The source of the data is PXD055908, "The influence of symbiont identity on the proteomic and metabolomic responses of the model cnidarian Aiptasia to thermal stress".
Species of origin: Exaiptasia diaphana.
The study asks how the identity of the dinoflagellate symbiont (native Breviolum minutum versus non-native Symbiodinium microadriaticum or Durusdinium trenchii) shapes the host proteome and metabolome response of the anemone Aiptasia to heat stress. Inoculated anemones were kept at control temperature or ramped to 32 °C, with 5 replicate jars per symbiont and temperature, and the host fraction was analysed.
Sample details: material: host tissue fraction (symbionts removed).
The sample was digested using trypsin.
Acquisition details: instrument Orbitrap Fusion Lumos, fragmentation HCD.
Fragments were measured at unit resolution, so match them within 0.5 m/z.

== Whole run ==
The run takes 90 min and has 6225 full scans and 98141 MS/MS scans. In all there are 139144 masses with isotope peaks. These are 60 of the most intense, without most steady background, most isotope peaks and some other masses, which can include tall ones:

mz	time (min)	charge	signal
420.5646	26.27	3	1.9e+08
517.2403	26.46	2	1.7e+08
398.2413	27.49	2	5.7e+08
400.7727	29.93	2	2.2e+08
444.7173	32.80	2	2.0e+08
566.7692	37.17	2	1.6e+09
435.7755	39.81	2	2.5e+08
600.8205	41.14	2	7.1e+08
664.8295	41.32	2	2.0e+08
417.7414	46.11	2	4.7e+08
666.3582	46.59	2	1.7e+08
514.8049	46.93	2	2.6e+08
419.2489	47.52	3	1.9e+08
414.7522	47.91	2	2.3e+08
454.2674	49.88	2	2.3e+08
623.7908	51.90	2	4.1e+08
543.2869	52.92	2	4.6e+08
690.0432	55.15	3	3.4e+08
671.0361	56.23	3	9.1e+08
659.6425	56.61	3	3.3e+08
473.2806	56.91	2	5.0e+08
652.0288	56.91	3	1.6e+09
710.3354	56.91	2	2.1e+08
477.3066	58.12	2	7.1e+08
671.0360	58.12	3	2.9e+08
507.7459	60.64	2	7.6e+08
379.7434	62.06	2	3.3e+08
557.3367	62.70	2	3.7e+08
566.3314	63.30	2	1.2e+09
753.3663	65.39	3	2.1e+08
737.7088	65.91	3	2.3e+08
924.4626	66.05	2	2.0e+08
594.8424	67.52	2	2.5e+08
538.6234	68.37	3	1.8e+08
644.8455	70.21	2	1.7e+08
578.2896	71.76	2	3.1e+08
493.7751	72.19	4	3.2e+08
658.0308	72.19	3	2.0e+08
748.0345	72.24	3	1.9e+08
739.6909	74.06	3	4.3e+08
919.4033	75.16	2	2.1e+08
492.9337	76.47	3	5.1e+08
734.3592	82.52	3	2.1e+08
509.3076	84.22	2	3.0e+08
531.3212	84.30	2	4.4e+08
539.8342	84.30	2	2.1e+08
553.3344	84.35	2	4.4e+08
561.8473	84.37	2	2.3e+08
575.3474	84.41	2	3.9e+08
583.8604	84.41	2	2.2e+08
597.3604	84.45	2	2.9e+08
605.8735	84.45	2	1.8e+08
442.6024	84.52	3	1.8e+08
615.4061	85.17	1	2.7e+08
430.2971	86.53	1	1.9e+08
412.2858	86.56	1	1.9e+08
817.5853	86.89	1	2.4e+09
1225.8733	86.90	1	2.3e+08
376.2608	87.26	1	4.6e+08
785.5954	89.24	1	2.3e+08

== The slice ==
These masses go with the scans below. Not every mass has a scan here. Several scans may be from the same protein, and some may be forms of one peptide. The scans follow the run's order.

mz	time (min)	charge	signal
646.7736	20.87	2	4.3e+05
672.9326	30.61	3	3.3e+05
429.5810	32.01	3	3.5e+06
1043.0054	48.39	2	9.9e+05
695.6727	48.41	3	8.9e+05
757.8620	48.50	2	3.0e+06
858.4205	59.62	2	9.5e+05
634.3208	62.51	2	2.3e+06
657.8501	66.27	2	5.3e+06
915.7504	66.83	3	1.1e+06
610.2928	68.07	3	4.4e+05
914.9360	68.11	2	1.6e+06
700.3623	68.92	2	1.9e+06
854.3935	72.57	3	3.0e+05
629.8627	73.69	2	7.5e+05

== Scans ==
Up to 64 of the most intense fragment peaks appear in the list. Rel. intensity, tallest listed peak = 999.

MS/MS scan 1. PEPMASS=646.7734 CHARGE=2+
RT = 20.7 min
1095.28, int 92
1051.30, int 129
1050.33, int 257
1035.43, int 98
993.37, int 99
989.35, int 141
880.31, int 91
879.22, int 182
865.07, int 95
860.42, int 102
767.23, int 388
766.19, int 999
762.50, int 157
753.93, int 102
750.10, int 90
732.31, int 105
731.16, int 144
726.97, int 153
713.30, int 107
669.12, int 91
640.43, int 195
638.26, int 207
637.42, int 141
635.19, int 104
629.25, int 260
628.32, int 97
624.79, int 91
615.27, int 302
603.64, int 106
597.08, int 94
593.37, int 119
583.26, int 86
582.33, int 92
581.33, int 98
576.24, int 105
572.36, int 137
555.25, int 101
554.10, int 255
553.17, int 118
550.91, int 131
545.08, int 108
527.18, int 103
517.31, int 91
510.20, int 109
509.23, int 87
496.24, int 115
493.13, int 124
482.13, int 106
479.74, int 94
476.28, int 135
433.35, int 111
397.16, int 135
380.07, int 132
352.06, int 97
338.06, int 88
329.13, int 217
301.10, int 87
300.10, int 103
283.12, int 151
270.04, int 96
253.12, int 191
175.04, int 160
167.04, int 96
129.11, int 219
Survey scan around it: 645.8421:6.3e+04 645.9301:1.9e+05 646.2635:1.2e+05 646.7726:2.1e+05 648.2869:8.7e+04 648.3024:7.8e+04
What each peak is: y1-H2O = 129.11 | b4-NH3 = 283.12 | b4 = 300.10 | b5-NH3 = 397.16 | b6-H2O = 509.23 | b6-NH3 = 510.20 | b6 = 527.18 | y4 = 554.10 | y4 13C = 555.25 | y5 = 669.12 | y6 = 766.19 | y6 13C = 767.23 | y7 = 879.22 | y7 13C = 880.31 | y8 = 993.37 | y9 = 1050.33 | y9 13C = 1051.30
Possible sequences:
* GGQGNLPDSC[Carbamidomethyl]C[Carbamidomethyl]K (0.99)
Source protein: Tetraspanin (A0A913Y1N7)

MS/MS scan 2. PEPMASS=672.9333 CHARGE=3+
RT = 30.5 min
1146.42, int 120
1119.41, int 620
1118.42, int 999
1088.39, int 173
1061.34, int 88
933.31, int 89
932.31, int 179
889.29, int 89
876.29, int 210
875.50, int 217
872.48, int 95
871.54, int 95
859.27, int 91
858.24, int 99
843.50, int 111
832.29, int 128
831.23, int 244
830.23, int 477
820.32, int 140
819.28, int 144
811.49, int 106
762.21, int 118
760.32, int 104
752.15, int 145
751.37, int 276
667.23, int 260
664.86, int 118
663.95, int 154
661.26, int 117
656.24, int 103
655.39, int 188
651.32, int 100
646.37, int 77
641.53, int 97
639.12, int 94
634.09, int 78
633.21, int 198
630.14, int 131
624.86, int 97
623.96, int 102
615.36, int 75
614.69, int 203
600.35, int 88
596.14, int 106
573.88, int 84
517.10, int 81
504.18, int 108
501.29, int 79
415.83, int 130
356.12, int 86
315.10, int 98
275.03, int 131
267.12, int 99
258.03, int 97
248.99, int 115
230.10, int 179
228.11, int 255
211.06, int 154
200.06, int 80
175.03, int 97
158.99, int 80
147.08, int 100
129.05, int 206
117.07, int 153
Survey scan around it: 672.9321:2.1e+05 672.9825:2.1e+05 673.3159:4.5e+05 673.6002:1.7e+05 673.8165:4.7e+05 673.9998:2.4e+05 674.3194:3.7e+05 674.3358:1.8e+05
What each peak is: y1 = 175.03 | b2 = 275.03 | y6²⁺ = 415.83 | y12³⁺ = 501.29 | y9²⁺ = 573.88 | y4 = 596.14 | precursor-H2O³⁺ = 667.23 | y12²⁺ = 751.37 | b14²⁺ = 762.21 | y6 = 830.23 | y6 13C = 831.23 | y14²⁺ = 843.50 | b10 = 1088.39 | y9 = 1146.42
Possible sequences:
* [Carbamidomethyl]-C[Carbamidomethyl]GGPSPEEC[Carbamidomethyl]GVPHTC[Carbamidomethyl]C[Carbamidomethyl]R (0.50)
* C[Carbamidomethyl]GGPSPEE[Carbamidomethyl]C[Carbamidomethyl]GVPHTC[Carbamidomethyl]C[Carbamidomethyl]R (0.05)
Source protein: Tetraspanin (A0A913XAW4), if the peptide is right

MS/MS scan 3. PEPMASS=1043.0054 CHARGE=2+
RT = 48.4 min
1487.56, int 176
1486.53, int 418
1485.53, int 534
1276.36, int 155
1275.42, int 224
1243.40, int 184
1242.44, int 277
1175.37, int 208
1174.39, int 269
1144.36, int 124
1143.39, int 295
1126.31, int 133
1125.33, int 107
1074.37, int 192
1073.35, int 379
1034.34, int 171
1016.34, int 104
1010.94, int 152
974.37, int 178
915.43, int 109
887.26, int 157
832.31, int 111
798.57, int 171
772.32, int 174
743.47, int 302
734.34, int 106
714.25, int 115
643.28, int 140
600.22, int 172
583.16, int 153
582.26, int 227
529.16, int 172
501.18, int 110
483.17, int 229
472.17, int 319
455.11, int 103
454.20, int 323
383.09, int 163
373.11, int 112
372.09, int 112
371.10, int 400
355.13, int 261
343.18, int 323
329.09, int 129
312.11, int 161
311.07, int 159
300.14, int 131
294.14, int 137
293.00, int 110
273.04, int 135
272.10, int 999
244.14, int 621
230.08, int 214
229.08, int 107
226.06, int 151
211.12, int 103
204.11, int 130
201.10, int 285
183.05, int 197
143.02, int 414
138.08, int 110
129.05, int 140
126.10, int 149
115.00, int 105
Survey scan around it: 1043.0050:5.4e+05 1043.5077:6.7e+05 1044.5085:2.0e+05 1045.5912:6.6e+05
What each peak is: a2 = 115.00 | y1-H2O = 129.05 | b2 = 143.02 | y2-H2O = 226.06 | y2 or a3 = 244.14 | b3 = 272.10 | y3 = 343.18 | b4 = 371.10 | b4 13C = 372.09 | b5-H2O or y4-H2O = 454.20 | y4 or b5 = 472.17 | y5 = 529.16 | b6-H2O = 582.26 | b6 = 600.22 | y6 = 643.28 | y14²⁺ = 743.47 | y7 = 772.32 | y8 = 887.26 | y9 = 1016.34 | y10 = 1073.35 | y10 13C = 1074.37 | y11 = 1174.39 | y11 13C = 1175.37 | y12 = 1275.42 | y12 13C = 1276.36 | y14 = 1485.53 | y14 13C = 1486.53
Possible sequences:
* AAEVTQPLTTGEDENGEVPK (0.99)
Source protein: b(0,+)-type amino acid transporter 1 (A0A913XJG3)

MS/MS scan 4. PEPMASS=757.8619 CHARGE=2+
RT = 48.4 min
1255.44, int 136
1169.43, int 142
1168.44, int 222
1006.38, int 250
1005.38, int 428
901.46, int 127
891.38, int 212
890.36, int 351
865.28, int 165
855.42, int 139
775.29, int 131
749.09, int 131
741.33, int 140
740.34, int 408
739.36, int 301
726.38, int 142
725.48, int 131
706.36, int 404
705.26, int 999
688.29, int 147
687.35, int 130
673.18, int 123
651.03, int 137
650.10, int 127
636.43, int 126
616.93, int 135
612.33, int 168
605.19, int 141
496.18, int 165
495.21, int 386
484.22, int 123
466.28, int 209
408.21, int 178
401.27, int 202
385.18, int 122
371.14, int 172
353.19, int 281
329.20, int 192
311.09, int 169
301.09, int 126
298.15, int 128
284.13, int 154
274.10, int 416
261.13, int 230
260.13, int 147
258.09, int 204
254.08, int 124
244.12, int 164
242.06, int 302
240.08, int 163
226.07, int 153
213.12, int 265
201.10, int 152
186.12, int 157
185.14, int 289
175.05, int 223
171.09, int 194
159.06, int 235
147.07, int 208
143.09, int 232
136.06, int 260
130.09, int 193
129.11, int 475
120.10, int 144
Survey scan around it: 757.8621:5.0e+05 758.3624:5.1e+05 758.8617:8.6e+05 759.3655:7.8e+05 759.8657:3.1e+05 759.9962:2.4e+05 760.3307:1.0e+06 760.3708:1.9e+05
What each peak is: immonium F = 120.10 | y1-H2O = 129.11 | immonium Y = 136.06 | y1 = 147.07 | b2 = 159.06 | b3-H2O = 242.06 | b3 = 260.13 | y2 = 261.13 | y3 = 408.21 | y4 = 495.21 | y4 13C = 496.18 | y6-H2O = 687.35 | y6-NH3 = 688.29 | y6 = 705.26 | y6 13C = 706.36 | y8 = 890.36 | y8 13C = 891.38 | y9 = 1005.38 | y9 13C = 1006.38 | y10 = 1168.44 | y10 13C = 1169.43 | y11 = 1255.44
Possible sequences:
* GTTSYDGQPLSFNK (0.99)
Source protein: Thioredoxin domain-containing protein (A0A913YMQ9)

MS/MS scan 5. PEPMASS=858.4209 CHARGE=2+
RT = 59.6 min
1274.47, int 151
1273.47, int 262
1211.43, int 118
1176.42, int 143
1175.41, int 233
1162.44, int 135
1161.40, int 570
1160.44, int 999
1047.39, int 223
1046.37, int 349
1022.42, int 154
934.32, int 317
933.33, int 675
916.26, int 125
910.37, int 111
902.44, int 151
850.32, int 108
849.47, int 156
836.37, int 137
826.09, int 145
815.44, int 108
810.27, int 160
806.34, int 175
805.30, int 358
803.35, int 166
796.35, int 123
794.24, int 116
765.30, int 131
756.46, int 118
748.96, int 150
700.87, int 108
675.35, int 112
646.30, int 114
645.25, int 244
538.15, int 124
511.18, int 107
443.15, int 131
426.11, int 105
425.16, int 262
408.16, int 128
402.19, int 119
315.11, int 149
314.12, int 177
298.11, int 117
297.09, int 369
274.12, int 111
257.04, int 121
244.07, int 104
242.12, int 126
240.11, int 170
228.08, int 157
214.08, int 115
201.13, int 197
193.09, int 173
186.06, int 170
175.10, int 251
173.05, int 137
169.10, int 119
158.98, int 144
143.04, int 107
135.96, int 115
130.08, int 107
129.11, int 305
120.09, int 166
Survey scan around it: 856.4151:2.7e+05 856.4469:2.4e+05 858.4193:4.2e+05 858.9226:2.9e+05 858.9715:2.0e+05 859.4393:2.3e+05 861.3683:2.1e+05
What each peak is: y1 = 175.10 | y2-NH3 = 257.04 | y2 = 274.12 | b3-H2O = 297.09 | y3 = 402.19 | b4-H2O = 425.16 | b4 = 443.15 | b5-H2O = 538.15 | y5 = 645.25 | y5 13C = 646.30 | b7-H2O or y12²⁺ = 765.30 | y6 = 805.30 | y6 13C = 806.34 | precursor-H2O²⁺ = 849.47 | y7 = 933.33 | y7 13C = 934.32 | y8 = 1046.37 | y8 13C = 1047.39 | y9 = 1160.44 | y9 13C = 1161.40 | y10 = 1273.47 | y10 13C = 1274.47
Possible sequences:
* EGQQINIQC[Carbamidomethyl]GWQVR (0.99)
Source protein: Tetraspanin (A0A913XAW4)

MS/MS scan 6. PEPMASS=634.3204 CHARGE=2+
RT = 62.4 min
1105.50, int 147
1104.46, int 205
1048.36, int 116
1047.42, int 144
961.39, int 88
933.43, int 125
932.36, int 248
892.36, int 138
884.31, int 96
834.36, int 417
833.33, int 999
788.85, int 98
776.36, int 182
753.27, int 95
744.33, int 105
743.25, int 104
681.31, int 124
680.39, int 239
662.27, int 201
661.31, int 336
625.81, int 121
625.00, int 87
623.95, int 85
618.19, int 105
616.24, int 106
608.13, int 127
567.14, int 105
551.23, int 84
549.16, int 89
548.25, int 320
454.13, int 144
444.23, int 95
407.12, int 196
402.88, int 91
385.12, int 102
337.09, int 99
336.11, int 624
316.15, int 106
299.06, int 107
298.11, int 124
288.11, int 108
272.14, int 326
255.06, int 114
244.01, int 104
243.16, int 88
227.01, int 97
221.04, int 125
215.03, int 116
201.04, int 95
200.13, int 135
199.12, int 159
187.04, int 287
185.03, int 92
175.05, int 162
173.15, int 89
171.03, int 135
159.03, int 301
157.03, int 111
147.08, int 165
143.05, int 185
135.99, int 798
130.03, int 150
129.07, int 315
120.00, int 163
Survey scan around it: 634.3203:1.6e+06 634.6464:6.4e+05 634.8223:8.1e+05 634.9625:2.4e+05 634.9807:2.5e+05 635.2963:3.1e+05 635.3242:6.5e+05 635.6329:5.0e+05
What each peak is: y1-H2O = 157.03 | y1 = 175.05 | b2 = 221.04 | y2-NH3 = 255.06 | y2 = 272.14 | b3 = 336.11 | y3 = 385.12 | a4 = 407.12 | y4 = 548.25 | y4 13C = 549.16 | y5 = 661.31 | y6 = 776.36 | y7 = 833.33 | y7 13C = 834.36 | y8 = 932.36 | y8 13C = 933.43 | y9 = 1047.42 | y9 13C = 1048.36 | y10 = 1104.46 | y10 13C = 1105.50
Possible sequences:
* YGDVGDIYIPR (0.99)
Source protein: RRM domain-containing protein (A0A913XA58)

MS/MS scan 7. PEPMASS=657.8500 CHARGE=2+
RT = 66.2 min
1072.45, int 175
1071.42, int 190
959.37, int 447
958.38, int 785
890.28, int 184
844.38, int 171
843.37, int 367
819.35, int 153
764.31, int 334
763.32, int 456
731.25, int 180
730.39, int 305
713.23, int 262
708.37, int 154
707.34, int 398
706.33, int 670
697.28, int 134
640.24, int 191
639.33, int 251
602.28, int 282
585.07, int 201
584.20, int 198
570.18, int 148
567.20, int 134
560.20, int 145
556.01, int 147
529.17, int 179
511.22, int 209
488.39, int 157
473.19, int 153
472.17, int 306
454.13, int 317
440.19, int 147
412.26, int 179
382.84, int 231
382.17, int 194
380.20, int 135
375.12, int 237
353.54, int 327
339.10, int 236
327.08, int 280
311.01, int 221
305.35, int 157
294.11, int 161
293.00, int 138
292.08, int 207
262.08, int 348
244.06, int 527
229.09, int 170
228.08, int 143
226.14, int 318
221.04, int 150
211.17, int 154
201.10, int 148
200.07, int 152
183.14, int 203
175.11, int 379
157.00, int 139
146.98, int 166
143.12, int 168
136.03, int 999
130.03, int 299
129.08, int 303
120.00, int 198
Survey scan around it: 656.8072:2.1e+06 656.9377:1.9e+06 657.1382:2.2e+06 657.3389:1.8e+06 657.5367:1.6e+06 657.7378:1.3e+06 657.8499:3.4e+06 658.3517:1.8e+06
What each peak is: y1-H2O = 129.08 | y1 = 146.98 | b2 = 244.06 | y2 = 262.08 | b3-H2O = 339.10 | y3 = 375.12 | b4-H2O = 454.13 | b4 = 472.17 | b5-H2O = 567.20 | y5 = 602.28 | b6 = 713.23 | y6 = 730.39 | y6 13C = 731.25 | y7 = 843.37 | y7 13C = 844.38 | y8 = 958.38 | y8 13C = 959.37 | y9 = 1071.42
Possible sequences:
* ENIDLQNIIDK (0.99)
Source protein: Tetraspanin (A0A913XAW4)

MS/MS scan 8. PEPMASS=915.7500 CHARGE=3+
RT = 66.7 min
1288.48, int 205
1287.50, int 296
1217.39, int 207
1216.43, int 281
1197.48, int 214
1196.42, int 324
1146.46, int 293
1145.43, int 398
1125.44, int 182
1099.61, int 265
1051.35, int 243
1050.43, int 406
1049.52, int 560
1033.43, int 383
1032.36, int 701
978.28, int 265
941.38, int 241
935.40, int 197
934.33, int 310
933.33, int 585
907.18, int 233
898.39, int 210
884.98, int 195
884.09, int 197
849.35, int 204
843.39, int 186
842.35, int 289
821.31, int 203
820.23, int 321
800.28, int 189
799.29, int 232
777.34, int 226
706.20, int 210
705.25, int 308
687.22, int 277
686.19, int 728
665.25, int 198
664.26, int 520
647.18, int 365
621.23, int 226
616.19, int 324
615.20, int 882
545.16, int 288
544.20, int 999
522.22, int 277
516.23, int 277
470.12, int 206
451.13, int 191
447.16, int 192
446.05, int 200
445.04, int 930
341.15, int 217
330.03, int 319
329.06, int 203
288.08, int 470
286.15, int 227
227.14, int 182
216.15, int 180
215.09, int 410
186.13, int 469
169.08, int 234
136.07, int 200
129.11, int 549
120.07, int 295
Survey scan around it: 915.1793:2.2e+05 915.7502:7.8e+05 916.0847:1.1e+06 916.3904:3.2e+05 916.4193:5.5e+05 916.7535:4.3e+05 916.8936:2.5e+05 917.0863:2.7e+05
What each peak is: immonium F = 120.07 | y1-H2O = 129.11 | immonium Y = 136.07 | b2-H2O = 227.14 | b3-H2O = 341.15 | y4 = 451.13 | b4-NH3 = 470.12 | y5 = 522.22 | y6 = 621.23 | b5 = 647.18 | y15²⁺ = 842.35 | y8 = 849.35 | y9 = 978.28 | y10 = 1049.52 | y10 13C = 1050.43 | y11 = 1196.42 | y11 13C = 1197.48 | b11 = 1287.50 | b11 13C = 1288.48
Possible sequences:
* [Acetyl]-SDNKC[Carbamidomethyl]PAC[Carbamidomethyl]SKPVYFAEEVVASGC[Carbamidomethyl]K (0.90)
Source protein: LIM zinc-binding domain-containing protein (A0A913YE14)

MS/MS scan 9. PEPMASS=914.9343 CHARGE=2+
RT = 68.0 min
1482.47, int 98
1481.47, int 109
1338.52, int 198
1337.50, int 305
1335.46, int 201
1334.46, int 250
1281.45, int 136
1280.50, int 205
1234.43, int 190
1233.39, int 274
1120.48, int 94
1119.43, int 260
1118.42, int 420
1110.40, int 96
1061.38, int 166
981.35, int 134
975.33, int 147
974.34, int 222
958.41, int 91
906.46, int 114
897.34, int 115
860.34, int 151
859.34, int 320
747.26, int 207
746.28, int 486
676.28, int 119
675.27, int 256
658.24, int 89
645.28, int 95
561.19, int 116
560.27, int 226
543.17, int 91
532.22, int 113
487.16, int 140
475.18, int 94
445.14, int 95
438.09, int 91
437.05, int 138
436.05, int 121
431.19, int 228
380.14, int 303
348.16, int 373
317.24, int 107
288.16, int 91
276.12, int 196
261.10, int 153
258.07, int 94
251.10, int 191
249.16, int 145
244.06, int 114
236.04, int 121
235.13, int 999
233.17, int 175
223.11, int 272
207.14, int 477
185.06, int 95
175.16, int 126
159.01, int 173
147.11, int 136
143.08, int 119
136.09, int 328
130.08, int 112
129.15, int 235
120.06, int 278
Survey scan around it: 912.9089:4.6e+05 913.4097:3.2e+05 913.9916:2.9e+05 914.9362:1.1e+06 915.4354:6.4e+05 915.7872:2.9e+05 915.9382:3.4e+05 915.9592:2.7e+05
What each peak is: immonium F = 120.06 | immonium Y = 136.09 | y1 = 147.11 | a2 = 207.14 | b2 = 235.13 | y3 = 317.24 | b3 = 348.16 | y4 = 431.19 | y5-NH3 = 543.17 | y5 = 560.27 | y6-NH3 = 658.24 | y6 = 675.27 | y6 13C = 676.28 | y7 = 746.28 | y7 13C = 747.26 | y8 = 859.34 | y8 13C = 860.34 | y9 = 974.34 | y9 13C = 975.33 | y10 = 1061.38 | y11 = 1118.42 | y11 13C = 1119.43 | y12 = 1233.39 | y12 13C = 1234.43 | y13 = 1334.46 | y13 13C = 1335.46 | y14 = 1481.47 | y14 13C = 1482.47
Possible sequences:
* AYIFTDGSDIADENGLK (0.99)
Source protein: Thioredoxin domain-containing protein (A0A913YMQ9)

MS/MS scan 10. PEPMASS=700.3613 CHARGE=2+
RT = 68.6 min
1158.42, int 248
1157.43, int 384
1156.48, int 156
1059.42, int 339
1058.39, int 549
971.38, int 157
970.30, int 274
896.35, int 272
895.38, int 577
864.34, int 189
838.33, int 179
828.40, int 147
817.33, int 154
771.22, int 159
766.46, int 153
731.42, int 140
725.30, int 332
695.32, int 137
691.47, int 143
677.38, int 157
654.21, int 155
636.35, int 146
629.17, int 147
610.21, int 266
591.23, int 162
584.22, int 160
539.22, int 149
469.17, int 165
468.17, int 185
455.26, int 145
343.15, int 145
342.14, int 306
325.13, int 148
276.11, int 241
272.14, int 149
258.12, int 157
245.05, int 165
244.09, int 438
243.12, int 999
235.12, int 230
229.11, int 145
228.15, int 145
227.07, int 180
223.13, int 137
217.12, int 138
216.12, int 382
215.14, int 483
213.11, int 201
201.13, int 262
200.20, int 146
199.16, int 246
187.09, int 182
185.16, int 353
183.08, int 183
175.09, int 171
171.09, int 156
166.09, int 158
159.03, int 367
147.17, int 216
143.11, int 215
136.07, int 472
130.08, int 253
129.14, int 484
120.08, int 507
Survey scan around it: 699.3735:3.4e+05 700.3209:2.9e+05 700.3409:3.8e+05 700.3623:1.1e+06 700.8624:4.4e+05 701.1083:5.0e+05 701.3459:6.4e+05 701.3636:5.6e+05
What each peak is: immonium F = 120.08 | immonium Y = 136.07 | y1 = 147.17 | a2 = 215.14 | b2 = 243.12 | b3 = 342.14 | y4 = 468.17 | y5 = 539.22 | y6 = 610.21 | precursor-H2O²⁺ = 691.47 | y7 = 725.30 | y8 = 838.33 | y9 = 895.38 | y9 13C = 896.35 | y10 = 1058.39 | y10 13C = 1059.42 | y11 = 1157.43 | y11 13C = 1158.42
Possible sequences:
* IEVYGIDAASFSK (0.99)
Source protein: guanylate kinase (A0A913WRY5)

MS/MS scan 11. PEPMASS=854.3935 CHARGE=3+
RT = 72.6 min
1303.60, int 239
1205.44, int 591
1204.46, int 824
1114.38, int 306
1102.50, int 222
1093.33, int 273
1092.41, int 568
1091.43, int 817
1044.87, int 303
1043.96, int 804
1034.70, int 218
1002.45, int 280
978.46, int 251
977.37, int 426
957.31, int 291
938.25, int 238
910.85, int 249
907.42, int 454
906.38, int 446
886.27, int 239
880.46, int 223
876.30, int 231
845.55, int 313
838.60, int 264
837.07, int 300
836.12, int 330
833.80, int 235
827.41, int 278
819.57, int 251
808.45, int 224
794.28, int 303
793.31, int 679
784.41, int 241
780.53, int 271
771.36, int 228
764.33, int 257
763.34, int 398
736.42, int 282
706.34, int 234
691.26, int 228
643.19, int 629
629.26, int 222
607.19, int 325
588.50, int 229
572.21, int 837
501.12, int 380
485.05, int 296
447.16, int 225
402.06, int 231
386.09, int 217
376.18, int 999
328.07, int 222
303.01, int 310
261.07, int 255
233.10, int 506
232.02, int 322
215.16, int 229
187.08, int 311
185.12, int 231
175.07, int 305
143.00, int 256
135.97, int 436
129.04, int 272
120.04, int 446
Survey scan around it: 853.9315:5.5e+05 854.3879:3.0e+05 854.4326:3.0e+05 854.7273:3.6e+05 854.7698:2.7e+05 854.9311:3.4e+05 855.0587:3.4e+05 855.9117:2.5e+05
What each peak is: immonium F = 120.04 | y1 = 175.07 | a2 = 233.10 | b2 = 261.07 | b3 = 376.18 | y6²⁺ = 386.09 | a4 = 447.16 | y8²⁺ = 501.12 | b5 = 572.21 | y10²⁺ = 607.19 | y6 = 771.36 | y14²⁺ = 780.53 | b7-H2O = 784.41 | b16²⁺ = 838.60 | y16²⁺ = 880.46 | y7 = 886.27 | y17²⁺ = 938.25 | b9 = 1002.45 | y19²⁺ = 1043.96 | y9 = 1114.38
Possible sequences:
* LFDVPDDSITASSVLDDNHNAC[Carbamidomethyl]R (0.99)
Source protein: guanylate kinase (A0A913WRY5)

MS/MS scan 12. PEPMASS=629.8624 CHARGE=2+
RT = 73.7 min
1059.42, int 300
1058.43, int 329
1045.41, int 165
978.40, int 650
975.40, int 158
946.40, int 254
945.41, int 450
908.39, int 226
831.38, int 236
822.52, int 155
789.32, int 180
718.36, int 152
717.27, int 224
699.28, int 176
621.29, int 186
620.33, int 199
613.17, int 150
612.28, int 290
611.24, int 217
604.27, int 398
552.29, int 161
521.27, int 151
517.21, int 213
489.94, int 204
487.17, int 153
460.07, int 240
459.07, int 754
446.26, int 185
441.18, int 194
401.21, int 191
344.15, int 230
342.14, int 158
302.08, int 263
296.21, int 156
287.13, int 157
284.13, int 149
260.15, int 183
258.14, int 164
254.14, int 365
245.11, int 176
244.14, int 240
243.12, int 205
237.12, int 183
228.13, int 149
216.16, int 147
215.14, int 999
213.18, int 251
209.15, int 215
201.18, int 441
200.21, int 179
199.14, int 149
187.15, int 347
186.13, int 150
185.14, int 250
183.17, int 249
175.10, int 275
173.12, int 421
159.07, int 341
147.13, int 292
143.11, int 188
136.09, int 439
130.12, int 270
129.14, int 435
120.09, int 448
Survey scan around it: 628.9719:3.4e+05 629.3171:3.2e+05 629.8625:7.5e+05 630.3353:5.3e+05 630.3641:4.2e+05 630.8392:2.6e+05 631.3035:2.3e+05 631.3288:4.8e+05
What each peak is: y1-H2O = 129.14 | y1 = 147.13 | immonium W = 159.07 | a2 = 173.12 | b2-H2O = 183.17 | b2 = 201.18 | y2-NH3 = 243.12 | y2 = 260.15 | b3-H2O = 296.21 | y3 = 446.26 | y4 = 517.21 | y5 = 604.27 | y6 = 717.27 | y7 = 831.38 | y8 = 945.41 | y8 13C = 946.40 | y9 = 1058.43
Possible sequences:
* VTLNNISAWIK (0.99)
Source protein: Thioredoxin domain-containing protein (A0A913YMQ9)

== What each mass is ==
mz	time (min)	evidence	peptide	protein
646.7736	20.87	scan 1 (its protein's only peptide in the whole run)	GGQGNLPDSC[Carbamidomethyl]C[Carbamidomethyl]K	Tetraspanin (A0A913Y1N7) (rests on one peptide)
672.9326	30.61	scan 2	[Carbamidomethyl]-C[Carbamidomethyl]GGPSPEEC[Carbamidomethyl]GVPHTC[Carbamidomethyl]C[Carbamidomethyl]R (uncertain)	Tetraspanin (A0A913XAW4), if the peptide is right
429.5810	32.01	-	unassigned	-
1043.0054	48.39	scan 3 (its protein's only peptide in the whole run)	AAEVTQPLTTGEDENGEVPK	b(0,+)-type amino acid transporter 1 (A0A913XJG3) (rests on one peptide)
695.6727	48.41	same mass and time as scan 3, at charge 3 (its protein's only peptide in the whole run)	AAEVTQPLTTGEDENGEVPK	b(0,+)-type amino acid transporter 1 (A0A913XJG3) (rests on one peptide)
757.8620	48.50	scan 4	GTTSYDGQPLSFNK	Thioredoxin domain-containing protein (A0A913YMQ9)
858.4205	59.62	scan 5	EGQQINIQC[Carbamidomethyl]GWQVR	Tetraspanin (A0A913XAW4)
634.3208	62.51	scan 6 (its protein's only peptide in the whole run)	YGDVGDIYIPR	RRM domain-containing protein (A0A913XA58) (rests on one peptide)
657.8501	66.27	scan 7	ENIDLQNIIDK	Tetraspanin (A0A913XAW4)
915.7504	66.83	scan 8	[Acetyl]-SDNKC[Carbamidomethyl]PAC[Carbamidomethyl]SKPVYFAEEVVASGC[Carbamidomethyl]K	LIM zinc-binding domain-containing protein (A0A913YE14)
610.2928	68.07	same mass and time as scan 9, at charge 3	AYIFTDGSDIADENGLK	Thioredoxin domain-containing protein (A0A913YMQ9)
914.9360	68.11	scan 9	AYIFTDGSDIADENGLK	Thioredoxin domain-containing protein (A0A913YMQ9)
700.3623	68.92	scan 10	IEVYGIDAASFSK	guanylate kinase (A0A913WRY5)
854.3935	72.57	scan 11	LFDVPDDSITASSVLDDNHNAC[Carbamidomethyl]R	guanylate kinase (A0A913WRY5)
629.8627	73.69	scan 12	VTLNNISAWIK	Thioredoxin domain-containing protein (A0A913YMQ9)

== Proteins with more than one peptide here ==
- Scans 4, 9 and 12: 3 peptides of Thioredoxin domain-containing protein (A0A913YMQ9). These scans cover residues 256-286 and 900-910 of its 995 residues.
- Scans 5 and 7: 2 peptides of Tetraspanin (A0A913XAW4). These scans cover residues 132-142 and 185-198 of its 280 residues. Scan 2 may belong here too.
- Scans 10 and 11: 2 peptides of guanylate kinase (A0A913WRY5). These scans cover residues 865-900 of its 1216 residues.